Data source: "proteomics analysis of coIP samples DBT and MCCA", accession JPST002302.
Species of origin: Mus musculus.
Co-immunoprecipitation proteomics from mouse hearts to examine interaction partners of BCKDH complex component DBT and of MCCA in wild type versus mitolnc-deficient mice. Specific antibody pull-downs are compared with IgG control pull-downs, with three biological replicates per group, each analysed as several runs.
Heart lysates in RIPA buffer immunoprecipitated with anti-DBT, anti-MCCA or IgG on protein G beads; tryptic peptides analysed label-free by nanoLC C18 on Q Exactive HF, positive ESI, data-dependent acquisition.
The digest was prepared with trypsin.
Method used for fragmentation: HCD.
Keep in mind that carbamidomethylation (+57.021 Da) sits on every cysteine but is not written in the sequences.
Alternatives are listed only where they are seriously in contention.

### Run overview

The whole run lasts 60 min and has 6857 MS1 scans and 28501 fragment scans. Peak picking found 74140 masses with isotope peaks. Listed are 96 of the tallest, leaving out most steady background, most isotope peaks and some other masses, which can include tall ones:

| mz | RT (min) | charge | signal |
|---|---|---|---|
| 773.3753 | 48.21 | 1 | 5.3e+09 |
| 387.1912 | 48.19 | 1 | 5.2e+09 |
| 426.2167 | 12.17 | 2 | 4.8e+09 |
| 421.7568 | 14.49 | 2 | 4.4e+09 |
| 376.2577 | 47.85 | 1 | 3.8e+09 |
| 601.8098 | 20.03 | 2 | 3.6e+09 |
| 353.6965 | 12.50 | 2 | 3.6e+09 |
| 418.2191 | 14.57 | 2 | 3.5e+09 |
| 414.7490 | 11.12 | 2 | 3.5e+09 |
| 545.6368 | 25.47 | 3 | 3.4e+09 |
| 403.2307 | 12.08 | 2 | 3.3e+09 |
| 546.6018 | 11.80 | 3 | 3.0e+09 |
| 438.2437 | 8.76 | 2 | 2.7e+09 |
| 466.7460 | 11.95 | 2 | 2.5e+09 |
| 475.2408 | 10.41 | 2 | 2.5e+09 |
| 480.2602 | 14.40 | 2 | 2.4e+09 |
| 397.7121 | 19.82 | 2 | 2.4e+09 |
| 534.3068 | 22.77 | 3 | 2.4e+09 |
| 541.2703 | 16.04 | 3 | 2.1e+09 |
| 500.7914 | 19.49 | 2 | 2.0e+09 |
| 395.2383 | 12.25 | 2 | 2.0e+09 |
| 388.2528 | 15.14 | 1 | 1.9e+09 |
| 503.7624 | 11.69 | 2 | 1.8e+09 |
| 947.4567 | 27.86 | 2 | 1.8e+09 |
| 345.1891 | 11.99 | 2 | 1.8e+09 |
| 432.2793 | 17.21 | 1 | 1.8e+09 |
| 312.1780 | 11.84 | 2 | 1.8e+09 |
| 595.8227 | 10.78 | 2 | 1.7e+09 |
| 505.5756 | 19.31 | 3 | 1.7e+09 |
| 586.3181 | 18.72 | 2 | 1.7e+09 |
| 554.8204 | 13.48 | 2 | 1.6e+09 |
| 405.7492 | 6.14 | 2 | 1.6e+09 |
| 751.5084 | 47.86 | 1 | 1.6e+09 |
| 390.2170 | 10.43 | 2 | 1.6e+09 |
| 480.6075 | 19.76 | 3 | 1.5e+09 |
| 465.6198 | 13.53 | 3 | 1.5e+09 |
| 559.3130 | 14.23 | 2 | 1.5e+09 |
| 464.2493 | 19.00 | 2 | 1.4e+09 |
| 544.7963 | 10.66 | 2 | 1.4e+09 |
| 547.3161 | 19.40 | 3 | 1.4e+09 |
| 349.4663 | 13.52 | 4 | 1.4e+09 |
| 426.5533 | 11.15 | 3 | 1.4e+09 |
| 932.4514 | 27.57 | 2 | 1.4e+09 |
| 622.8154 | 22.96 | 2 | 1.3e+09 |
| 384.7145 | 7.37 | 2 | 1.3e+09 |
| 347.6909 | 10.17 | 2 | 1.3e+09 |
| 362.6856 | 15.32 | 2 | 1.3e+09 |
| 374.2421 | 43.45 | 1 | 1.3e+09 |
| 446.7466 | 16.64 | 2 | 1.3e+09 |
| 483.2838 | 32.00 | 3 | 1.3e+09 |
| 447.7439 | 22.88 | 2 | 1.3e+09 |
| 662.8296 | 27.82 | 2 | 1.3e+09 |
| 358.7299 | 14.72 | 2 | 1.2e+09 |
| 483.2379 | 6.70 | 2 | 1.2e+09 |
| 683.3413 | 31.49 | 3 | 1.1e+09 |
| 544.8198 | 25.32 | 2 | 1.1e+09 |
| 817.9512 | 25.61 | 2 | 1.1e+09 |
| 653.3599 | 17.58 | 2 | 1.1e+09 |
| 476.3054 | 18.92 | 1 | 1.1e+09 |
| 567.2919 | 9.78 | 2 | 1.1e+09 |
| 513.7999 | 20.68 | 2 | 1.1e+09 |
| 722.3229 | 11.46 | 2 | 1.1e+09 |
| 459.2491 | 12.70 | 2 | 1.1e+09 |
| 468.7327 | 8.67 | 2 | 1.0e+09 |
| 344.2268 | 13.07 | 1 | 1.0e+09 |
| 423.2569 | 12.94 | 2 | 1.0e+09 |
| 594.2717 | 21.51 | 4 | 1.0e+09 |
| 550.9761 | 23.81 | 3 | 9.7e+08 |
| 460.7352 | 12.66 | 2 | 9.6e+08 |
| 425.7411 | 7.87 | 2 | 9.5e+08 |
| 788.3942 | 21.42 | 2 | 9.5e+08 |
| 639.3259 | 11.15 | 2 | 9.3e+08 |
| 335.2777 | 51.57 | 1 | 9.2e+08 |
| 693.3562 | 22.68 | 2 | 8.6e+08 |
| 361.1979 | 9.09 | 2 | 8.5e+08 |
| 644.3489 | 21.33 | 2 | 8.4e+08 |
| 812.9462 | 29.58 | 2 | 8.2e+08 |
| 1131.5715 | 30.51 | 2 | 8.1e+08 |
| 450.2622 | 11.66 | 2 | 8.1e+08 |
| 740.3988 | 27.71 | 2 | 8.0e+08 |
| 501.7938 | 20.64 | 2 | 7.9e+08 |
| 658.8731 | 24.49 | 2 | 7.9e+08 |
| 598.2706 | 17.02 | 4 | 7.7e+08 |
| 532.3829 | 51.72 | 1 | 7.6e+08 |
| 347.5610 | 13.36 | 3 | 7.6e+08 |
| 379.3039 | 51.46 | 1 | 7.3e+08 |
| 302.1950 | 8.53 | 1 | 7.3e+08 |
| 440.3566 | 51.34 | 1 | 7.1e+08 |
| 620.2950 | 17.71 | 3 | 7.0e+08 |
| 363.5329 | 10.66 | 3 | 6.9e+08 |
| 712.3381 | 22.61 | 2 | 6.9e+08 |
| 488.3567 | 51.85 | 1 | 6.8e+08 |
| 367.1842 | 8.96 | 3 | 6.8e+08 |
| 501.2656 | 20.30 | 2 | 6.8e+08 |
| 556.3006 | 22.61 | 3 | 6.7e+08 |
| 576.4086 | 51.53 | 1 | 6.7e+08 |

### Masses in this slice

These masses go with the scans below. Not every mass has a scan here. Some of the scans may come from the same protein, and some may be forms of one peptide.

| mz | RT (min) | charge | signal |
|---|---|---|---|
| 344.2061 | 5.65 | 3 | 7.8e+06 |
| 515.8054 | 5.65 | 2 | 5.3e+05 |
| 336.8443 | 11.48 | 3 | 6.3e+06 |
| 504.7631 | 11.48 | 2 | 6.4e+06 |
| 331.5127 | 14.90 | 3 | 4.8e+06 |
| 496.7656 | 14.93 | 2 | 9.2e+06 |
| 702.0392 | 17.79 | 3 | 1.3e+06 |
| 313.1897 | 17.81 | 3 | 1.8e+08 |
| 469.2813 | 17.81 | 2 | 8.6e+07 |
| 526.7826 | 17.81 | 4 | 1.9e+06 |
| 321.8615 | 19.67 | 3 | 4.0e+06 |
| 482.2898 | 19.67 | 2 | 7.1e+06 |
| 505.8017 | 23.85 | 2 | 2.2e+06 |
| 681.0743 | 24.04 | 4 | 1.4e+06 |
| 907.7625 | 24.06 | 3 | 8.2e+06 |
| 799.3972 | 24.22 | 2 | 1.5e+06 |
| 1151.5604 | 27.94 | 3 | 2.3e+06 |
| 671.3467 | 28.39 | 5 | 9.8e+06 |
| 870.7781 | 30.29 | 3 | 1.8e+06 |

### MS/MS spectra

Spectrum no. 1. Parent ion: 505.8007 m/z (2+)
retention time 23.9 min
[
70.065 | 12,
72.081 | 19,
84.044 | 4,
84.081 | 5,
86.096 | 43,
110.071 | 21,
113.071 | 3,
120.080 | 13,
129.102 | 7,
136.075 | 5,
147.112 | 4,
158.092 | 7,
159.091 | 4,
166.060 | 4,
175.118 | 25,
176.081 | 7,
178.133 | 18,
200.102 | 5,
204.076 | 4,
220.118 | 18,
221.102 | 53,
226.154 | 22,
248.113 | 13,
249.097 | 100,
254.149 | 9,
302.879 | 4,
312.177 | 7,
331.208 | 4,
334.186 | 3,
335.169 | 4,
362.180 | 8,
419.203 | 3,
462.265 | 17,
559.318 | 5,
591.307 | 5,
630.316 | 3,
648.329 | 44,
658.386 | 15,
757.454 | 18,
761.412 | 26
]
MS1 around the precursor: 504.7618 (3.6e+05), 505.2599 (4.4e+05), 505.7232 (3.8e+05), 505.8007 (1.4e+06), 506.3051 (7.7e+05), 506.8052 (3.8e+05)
Peptide call: [+26.0157]-NIVVVEGVR 85%; or something else 15%
From: Trifunctional enzyme subunit beta, mitochondrial (Hadhb, Q99JY0)
Assigned peaks:
m/z 72.081: Imm-V
m/z 84.044: Imm-E-H2O
m/z 86.096: Imm-L/I
m/z 113.071: a1
m/z 158.092: y1-NH3
m/z 175.118: y1
m/z 226.154: a2
m/z 254.149: b2
m/z 331.208: y3
m/z 559.318: y5
m/z 658.386: y6
m/z 757.454: y7

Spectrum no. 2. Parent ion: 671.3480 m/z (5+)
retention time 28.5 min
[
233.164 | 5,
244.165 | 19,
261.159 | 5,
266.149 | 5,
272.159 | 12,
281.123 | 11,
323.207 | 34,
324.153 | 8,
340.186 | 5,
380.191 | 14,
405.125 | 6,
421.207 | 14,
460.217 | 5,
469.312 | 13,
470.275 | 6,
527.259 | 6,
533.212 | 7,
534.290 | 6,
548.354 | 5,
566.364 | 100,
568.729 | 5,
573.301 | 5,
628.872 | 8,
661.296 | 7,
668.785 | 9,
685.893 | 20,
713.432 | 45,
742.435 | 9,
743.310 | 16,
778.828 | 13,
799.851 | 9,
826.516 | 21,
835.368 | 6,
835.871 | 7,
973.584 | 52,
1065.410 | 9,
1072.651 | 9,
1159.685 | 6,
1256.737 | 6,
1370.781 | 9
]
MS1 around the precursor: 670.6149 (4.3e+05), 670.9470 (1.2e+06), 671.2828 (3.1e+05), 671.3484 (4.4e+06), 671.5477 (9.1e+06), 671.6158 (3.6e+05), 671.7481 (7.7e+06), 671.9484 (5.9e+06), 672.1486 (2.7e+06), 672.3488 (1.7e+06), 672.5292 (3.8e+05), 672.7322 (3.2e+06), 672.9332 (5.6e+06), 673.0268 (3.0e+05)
Peptide call: VESKYGPPCPSCPAPELLGGPSVFLFPPKPK 40%; or something else 60%
Assigned peaks:
m/z 233.164: internal FL-CO
m/z 244.165: y2
m/z 261.159: internal FL
m/z 266.149: internal PAP
m/z 323.207: internal PPK
m/z 324.153: b6-NH3^2
m/z 340.186: internal PEL
m/z 421.207: b8-NH3^2
m/z 469.312: y4
m/z 470.275: internal FPPK
m/z 566.364: y5
m/z 628.872: y11^2
m/z 685.893: y13^2
m/z 713.432: y6
m/z 742.435: y14^2
m/z 826.516: y7
m/z 973.584: y8
m/z 1072.651: y9
m/z 1159.685: y10
m/z 1256.737: y11
m/z 1370.781: y13

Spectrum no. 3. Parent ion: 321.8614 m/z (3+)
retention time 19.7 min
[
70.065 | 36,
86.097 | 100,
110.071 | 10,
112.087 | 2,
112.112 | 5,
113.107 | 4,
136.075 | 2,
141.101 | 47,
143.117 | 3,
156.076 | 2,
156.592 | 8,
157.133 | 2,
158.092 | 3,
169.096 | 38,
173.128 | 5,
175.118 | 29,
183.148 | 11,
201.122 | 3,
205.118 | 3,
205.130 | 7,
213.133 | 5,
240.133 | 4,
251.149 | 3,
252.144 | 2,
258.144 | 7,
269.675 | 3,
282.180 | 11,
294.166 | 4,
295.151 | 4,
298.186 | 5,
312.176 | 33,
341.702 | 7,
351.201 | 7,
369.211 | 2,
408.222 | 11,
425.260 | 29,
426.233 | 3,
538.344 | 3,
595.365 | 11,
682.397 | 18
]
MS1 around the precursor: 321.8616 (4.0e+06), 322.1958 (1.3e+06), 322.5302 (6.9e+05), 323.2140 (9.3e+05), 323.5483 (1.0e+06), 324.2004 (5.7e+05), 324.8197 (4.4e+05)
Peptide call: [+26.0157]-AALSGLLHR 85%; or something else 15%
From: Trifunctional enzyme subunit beta, mitochondrial (Hadhb, Q99JY0)
Assigned peaks:
m/z 70.065: a1
m/z 86.097: Imm-L/I
m/z 110.071: Imm-H
m/z 112.087: Imm-R-NH3
m/z 141.101: a2
m/z 156.592: y2^2
m/z 158.092: y1-NH3
m/z 169.096: b2
m/z 173.128: internal LS-CO
m/z 175.118: y1
m/z 201.122: internal LS
m/z 213.133: y3^2
m/z 240.133: internal LSG-H2O
m/z 251.149: internal LH
m/z 258.144: internal LSG
m/z 269.675: y4^2
m/z 282.180: b3
m/z 294.166: y2-H2O
m/z 295.151: y2-NH3
m/z 298.186: y5^2
m/z 312.176: y2
m/z 341.702: y6^2
m/z 351.201: b4-H2O
m/z 369.211: b4
m/z 408.222: b5-H2O
m/z 425.260: y3
m/z 426.233: b5
m/z 538.344: y4
m/z 595.365: y5
m/z 682.397: y6

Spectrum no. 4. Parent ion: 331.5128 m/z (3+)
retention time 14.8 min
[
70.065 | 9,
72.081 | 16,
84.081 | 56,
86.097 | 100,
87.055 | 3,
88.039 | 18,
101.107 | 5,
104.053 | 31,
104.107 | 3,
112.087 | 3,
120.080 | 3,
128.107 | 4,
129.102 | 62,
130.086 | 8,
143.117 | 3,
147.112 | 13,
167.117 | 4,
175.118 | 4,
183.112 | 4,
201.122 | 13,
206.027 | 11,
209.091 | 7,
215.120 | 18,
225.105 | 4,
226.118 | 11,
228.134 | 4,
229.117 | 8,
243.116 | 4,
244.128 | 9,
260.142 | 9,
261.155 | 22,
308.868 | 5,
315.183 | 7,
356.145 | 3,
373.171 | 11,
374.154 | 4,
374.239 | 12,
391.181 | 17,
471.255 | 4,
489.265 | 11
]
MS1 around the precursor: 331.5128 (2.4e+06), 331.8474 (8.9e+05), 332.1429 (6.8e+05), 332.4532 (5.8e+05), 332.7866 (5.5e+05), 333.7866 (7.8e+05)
Peptide call: KMMLDLNK 99%
From: Trifunctional enzyme subunit beta, mitochondrial (Hadhb, Q99JY0)
Assigned peaks:
m/z 84.081: Imm-K-NH3
m/z 86.097: Imm-L/I
m/z 87.055: Imm-N
m/z 88.039: Imm-D
m/z 101.107: a1
m/z 104.053: Imm-M
m/z 129.102: y1-H2O
m/z 130.086: y1-NH3
m/z 147.112: y1
m/z 201.122: internal LD-CO
m/z 228.134: internal LN
m/z 229.117: internal LD
m/z 243.116: b2-NH3
m/z 244.128: y2-NH3
m/z 260.142: b2
m/z 261.155: y2
m/z 373.171: b3-H2O
m/z 374.154: b3-NH3
m/z 374.239: y3
m/z 391.181: b3
m/z 471.255: y4-H2O
m/z 489.265: y4

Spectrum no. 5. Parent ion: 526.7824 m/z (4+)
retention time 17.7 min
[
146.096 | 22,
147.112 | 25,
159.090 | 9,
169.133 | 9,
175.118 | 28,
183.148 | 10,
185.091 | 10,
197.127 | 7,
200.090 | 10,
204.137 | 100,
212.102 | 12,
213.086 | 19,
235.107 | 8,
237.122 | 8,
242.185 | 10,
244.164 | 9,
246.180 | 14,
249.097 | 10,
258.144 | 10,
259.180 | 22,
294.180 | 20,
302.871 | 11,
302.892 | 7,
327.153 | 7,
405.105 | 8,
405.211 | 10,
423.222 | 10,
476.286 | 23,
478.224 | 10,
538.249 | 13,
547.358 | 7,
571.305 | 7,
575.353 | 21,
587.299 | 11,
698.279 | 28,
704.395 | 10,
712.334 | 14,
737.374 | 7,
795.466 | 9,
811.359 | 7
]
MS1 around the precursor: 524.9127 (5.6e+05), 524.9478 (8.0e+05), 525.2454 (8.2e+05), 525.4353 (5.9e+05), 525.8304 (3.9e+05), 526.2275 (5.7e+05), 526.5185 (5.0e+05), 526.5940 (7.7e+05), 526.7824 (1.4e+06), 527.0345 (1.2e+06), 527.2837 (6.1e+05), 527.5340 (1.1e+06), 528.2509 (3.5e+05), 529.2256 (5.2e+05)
Peptide call: KIYAVEASTM[+15.9949]AQHAEVLVK 90%
From: Histone-arginine methyltransferase CARM1 (Carm1, Q9WVG6)
Assigned peaks:
m/z 147.112: y1
m/z 242.185: b2
m/z 246.180: y2
m/z 423.222: b8-NH3^2
m/z 476.286: b4
m/z 547.358: a5
m/z 571.305: y10^2
m/z 575.353: b5
m/z 704.395: b6
m/z 795.466: y7

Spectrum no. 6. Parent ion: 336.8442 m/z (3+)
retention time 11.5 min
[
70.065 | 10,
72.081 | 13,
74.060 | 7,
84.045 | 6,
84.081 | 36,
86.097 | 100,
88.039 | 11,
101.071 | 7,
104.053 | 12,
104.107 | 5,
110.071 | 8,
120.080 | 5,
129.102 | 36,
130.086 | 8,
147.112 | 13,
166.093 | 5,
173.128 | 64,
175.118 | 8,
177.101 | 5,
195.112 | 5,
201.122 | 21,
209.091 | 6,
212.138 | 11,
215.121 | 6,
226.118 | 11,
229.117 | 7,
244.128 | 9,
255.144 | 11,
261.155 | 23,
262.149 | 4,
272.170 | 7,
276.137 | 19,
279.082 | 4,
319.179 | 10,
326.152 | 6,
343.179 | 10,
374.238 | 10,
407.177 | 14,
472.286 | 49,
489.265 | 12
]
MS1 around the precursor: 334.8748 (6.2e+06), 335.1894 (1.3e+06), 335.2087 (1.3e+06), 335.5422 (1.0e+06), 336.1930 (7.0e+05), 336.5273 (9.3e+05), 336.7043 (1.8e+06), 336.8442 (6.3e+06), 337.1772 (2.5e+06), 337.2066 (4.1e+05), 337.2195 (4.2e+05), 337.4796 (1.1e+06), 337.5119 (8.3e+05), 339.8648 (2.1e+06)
Against scan 4, the neutral mass is about 15.99 Da heavier. Shared peaks include that scan's y1, y2, y3 and y4. Moved by the same mass: scan 4's b2 to 276.137, b3 to 407.177.
Peptide call: KM[+15.9949]MLDLNK 90%; or KMM[+15.9949]LDLNK 10%
The doubt is over which residue is modified.
From: Trifunctional enzyme subunit beta, mitochondrial (Hadhb, Q99JY0)
Assigned peaks, taking the likeliest candidate:
m/z 74.060: y1^2
m/z 84.081: Imm-K-NH3
m/z 86.097: Imm-L/I
m/z 88.039: Imm-D
m/z 104.053: Imm-M
m/z 129.102: y1-H2O
m/z 130.086: y1-NH3
m/z 147.112: y1
m/z 212.138: b2-CH4SO
m/z 244.128: y2-NH3
m/z 261.155: y2
m/z 276.137: b2
m/z 343.179: b3-CH4SO
m/z 374.238: y3
m/z 407.177: b3
m/z 489.265: y4

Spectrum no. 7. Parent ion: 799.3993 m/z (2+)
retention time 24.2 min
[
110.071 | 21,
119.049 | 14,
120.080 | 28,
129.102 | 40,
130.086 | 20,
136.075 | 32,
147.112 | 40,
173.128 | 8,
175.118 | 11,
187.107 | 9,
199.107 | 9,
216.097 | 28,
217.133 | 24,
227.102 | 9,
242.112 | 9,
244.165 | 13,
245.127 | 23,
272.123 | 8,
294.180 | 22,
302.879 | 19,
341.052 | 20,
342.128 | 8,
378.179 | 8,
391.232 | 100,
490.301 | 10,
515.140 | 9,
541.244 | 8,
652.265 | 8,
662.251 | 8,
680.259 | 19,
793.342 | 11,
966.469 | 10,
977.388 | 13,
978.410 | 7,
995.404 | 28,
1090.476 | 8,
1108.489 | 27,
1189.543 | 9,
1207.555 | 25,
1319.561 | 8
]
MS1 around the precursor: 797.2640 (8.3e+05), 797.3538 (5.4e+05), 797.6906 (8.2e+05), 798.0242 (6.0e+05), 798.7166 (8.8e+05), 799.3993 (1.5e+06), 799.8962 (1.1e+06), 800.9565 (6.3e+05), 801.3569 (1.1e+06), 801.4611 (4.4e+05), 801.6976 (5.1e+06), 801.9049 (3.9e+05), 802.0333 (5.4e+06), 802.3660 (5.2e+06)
Peptide call: [+42.0106]-AQDEGHLSDIVPFK 85%; or something else 15%
From: Trifunctional enzyme subunit beta, mitochondrial (Hadhb, Q99JY0)
Assigned peaks:
m/z 110.071: Imm-H
m/z 120.080: Imm-F
m/z 129.102: y1-H2O
m/z 130.086: y1-NH3
m/z 147.112: y1
m/z 217.133: internal PF-CO
m/z 242.112: b2
m/z 245.127: internal PF
m/z 294.180: y2
m/z 391.232: y3
m/z 490.301: y4
m/z 652.265: a6
m/z 662.251: b6-H2O
m/z 680.259: b6
m/z 793.342: b7
m/z 977.388: b9-H2O
m/z 995.404: b9
m/z 1090.476: b10-H2O
m/z 1108.489: b10
m/z 1189.543: b11-H2O
m/z 1207.555: b11

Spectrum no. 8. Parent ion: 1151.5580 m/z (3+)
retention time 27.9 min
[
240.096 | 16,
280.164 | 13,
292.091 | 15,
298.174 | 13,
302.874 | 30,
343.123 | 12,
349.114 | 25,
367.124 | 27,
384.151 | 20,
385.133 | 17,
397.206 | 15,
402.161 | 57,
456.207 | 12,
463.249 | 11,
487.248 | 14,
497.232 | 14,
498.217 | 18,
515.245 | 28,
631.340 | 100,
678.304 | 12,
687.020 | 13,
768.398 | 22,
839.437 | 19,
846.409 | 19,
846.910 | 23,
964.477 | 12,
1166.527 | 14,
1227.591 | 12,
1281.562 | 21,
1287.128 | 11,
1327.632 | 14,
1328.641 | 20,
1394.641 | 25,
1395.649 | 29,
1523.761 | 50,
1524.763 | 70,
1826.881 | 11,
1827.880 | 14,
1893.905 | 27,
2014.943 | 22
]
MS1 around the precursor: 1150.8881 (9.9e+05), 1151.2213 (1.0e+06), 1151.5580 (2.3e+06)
Peptide call: no reliable match

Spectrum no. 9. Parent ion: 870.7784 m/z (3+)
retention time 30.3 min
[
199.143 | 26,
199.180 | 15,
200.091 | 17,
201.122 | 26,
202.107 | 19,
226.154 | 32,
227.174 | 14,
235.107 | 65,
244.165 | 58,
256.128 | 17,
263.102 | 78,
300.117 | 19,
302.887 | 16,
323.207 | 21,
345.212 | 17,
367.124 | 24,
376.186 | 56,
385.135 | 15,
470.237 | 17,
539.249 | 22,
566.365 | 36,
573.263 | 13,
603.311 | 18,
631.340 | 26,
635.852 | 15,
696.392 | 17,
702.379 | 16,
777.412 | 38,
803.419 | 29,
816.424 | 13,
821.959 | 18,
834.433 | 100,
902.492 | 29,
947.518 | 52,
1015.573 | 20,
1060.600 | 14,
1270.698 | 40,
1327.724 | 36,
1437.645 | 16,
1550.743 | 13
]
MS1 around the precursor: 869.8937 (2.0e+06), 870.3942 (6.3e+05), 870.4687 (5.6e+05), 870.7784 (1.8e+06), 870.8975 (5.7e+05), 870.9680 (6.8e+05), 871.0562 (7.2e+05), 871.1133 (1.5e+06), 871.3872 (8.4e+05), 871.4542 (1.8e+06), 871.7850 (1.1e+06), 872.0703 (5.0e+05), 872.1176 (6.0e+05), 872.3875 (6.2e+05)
Peptide call: DFIYVSQDPKDQ[+0.9840]LLLGPTYATPK 90%; or DFIYVSQ[+0.9840]DPKDQLLLGPTYATPK 5%
The doubt is over which residue is modified.
From: Trifunctional enzyme subunit beta, mitochondrial (Hadhb, Q99JY0)
Assigned peaks, taking the likeliest candidate:
m/z 199.180: internal LL-CO
m/z 226.154: y2-H2O
m/z 227.174: internal LL
m/z 235.107: a2
m/z 244.165: y2
m/z 256.128: internal GPT
m/z 263.102: b2
m/z 345.212: y3
m/z 376.186: b3
m/z 539.249: b4
m/z 696.392: internal PKDQ[+0.9840]LL
m/z 777.412: y7
m/z 816.424: y8-H2O
m/z 821.959: y15^2
m/z 834.433: y8
m/z 947.518: y9
m/z 1060.600: y10
m/z 1437.645: b12
m/z 1550.743: b13

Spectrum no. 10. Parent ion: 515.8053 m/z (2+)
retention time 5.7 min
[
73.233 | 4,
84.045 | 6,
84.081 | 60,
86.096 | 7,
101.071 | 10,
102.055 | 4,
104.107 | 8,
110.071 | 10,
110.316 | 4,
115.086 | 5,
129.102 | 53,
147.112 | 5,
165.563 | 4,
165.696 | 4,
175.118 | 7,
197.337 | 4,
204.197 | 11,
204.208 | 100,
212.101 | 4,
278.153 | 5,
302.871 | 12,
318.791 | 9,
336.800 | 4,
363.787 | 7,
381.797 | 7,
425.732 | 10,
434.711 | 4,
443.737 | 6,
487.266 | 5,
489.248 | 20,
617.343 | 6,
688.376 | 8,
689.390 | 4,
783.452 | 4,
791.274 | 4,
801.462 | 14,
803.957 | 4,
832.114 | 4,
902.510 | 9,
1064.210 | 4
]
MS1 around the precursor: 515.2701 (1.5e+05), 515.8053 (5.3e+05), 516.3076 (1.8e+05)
Peptide call: KTLAKPNMK 99%
From: Trifunctional enzyme subunit beta, mitochondrial (Hadhb, Q99JY0)
Assigned peaks:
m/z 84.081: Imm-K-NH3
m/z 86.096: Imm-L/I
m/z 129.102: y1-H2O
m/z 147.112: y1
m/z 278.153: y2
m/z 489.248: y4
m/z 617.343: y5
m/z 688.376: y6
m/z 801.462: y7
m/z 902.510: y8

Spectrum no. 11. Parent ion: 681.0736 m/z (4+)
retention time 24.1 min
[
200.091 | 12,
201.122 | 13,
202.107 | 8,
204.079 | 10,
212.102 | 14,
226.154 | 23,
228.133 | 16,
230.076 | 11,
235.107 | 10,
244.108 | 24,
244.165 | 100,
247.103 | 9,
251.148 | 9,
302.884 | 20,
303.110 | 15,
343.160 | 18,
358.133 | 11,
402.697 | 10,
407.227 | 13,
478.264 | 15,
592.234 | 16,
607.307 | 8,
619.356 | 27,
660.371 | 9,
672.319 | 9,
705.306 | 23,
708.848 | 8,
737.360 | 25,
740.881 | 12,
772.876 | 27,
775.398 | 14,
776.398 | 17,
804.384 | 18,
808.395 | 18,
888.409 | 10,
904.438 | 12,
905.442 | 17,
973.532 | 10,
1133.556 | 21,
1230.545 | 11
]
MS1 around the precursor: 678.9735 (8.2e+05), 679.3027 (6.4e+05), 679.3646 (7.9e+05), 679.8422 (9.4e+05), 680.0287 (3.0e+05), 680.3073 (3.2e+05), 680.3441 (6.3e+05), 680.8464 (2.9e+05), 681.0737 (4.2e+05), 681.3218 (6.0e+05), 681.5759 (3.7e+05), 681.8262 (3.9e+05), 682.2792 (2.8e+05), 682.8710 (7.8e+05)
Peptide call: DGGQYALVAACAAGGQGHAM[+15.9949]IVEAYPK 99%
From: Trifunctional enzyme subunit beta, mitochondrial (Hadhb, Q99JY0)
Assigned peaks:
m/z 226.154: y2-H2O
m/z 230.076: b3
m/z 235.107: internal YA
m/z 244.165: y2
m/z 303.110: internal AAC
m/z 358.133: b4
m/z 407.227: y3
m/z 478.264: y4
m/z 592.234: b6
m/z 607.307: y5
m/z 708.848: y13^2
m/z 737.360: y14^2
m/z 740.881: y15-CH4SO^2
m/z 772.876: y15^2
m/z 776.398: y16-CH4SO^2
m/z 804.384: b8
m/z 808.395: y16^2
m/z 888.409: y17^2
m/z 973.532: y9-CH4SO
m/z 1230.545: b13-H2O

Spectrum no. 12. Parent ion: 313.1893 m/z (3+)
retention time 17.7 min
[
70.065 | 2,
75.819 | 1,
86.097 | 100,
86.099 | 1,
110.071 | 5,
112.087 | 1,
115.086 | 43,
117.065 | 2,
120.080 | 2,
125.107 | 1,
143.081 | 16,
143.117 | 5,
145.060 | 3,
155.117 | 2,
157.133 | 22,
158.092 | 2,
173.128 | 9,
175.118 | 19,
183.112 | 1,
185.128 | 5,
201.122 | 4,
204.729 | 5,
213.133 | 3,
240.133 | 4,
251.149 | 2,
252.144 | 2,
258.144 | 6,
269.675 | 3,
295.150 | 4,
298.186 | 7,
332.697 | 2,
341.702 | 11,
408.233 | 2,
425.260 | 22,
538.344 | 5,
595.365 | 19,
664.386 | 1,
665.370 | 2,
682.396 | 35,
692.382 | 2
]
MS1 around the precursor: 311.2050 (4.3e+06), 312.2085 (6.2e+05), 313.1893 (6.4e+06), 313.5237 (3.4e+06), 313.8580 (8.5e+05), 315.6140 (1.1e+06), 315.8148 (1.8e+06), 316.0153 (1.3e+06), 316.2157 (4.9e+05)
Compared with scan 3, this peptide measures about 26.02 Da lighter. Shared peaks include scan 3's y3, y3^2, y4, y4^2, y5, y5^2, y6 and y6^2. Shifted by that mass: that scan's b2 to 143.081.
Peptide call: AALSGLLHR 99%
From: Trifunctional enzyme subunit beta, mitochondrial (Hadhb, Q99JY0)
Assigned peaks:
m/z 86.097: Imm-L/I
m/z 110.071: Imm-H
m/z 112.087: Imm-R-NH3
m/z 115.086: a2
m/z 117.065: internal SG-CO
m/z 143.081: b2
m/z 145.060: internal SG
m/z 157.133: internal AL-CO
m/z 158.092: y1-NH3
m/z 173.128: internal LS-CO
m/z 175.118: y1
m/z 183.112: internal LS-H2O
m/z 185.128: internal AL
m/z 201.122: internal LS
m/z 213.133: y3^2
m/z 240.133: internal LSG-H2O
m/z 251.149: internal LH
m/z 258.144: internal LSG
m/z 269.675: y4^2
m/z 295.150: y2-NH3
m/z 298.186: y5^2
m/z 332.697: y6-H2O^2
m/z 341.702: y6^2
m/z 408.233: y3-NH3
m/z 425.260: y3
m/z 538.344: y4
m/z 595.365: y5
m/z 664.386: y6-H2O
m/z 665.370: y6-NH3
m/z 682.396: y6

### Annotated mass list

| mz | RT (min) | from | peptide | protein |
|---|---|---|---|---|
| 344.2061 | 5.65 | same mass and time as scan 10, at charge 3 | KTLAKPNMK | Hadhb |
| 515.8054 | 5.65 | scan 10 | KTLAKPNMK | Hadhb |
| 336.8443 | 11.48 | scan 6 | KM[+15.9949]MLDLNK (site uncertain) | Hadhb |
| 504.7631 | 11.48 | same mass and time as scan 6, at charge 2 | KM[+15.9949]MLDLNK (site uncertain) | Hadhb |
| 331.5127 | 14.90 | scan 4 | KMMLDLNK | Hadhb |
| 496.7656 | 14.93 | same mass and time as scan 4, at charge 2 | KMMLDLNK | Hadhb |
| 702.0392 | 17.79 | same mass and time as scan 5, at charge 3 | KIYAVEASTM[+15.9949]AQHAEVLVK | Carm1 |
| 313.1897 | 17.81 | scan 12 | AALSGLLHR | Hadhb |
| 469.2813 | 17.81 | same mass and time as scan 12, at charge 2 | AALSGLLHR | Hadhb |
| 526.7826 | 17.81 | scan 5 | KIYAVEASTM[+15.9949]AQHAEVLVK | Carm1 |
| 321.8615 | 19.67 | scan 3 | [+26.0157]-AALSGLLHR | Hadhb |
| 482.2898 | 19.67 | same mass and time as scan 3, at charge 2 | [+26.0157]-AALSGLLHR | Hadhb |
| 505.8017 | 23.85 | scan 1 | [+26.0157]-NIVVVEGVR | Hadhb |
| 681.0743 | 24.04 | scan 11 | DGGQYALVAACAAGGQGHAM[+15.9949]IVEAYPK | Hadhb |
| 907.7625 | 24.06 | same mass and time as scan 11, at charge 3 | DGGQYALVAACAAGGQGHAM[+15.9949]IVEAYPK | Hadhb |
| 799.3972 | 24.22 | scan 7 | [+42.0106]-AQDEGHLSDIVPFK | Hadhb |
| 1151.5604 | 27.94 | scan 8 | unknown | - |
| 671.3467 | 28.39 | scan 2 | VESKYGPPCPSCPAPELLGGPSVFLFPPKPK (only a guess) | - |
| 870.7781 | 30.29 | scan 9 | DFIYVSQDPKDQ[+0.9840]LLLGPTYATPK (site uncertain) | Hadhb |

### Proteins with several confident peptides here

- Scans 1, 3, 4, 6, 7, 9, 10, 11 and 12: 7 peptides of Trifunctional enzyme subunit beta, mitochondrial (Hadhb, Q99JY0). These scans cover residues 45-62, 83-91, 182-189, 256-269, 340-362 and 449-475 of its 475 residues.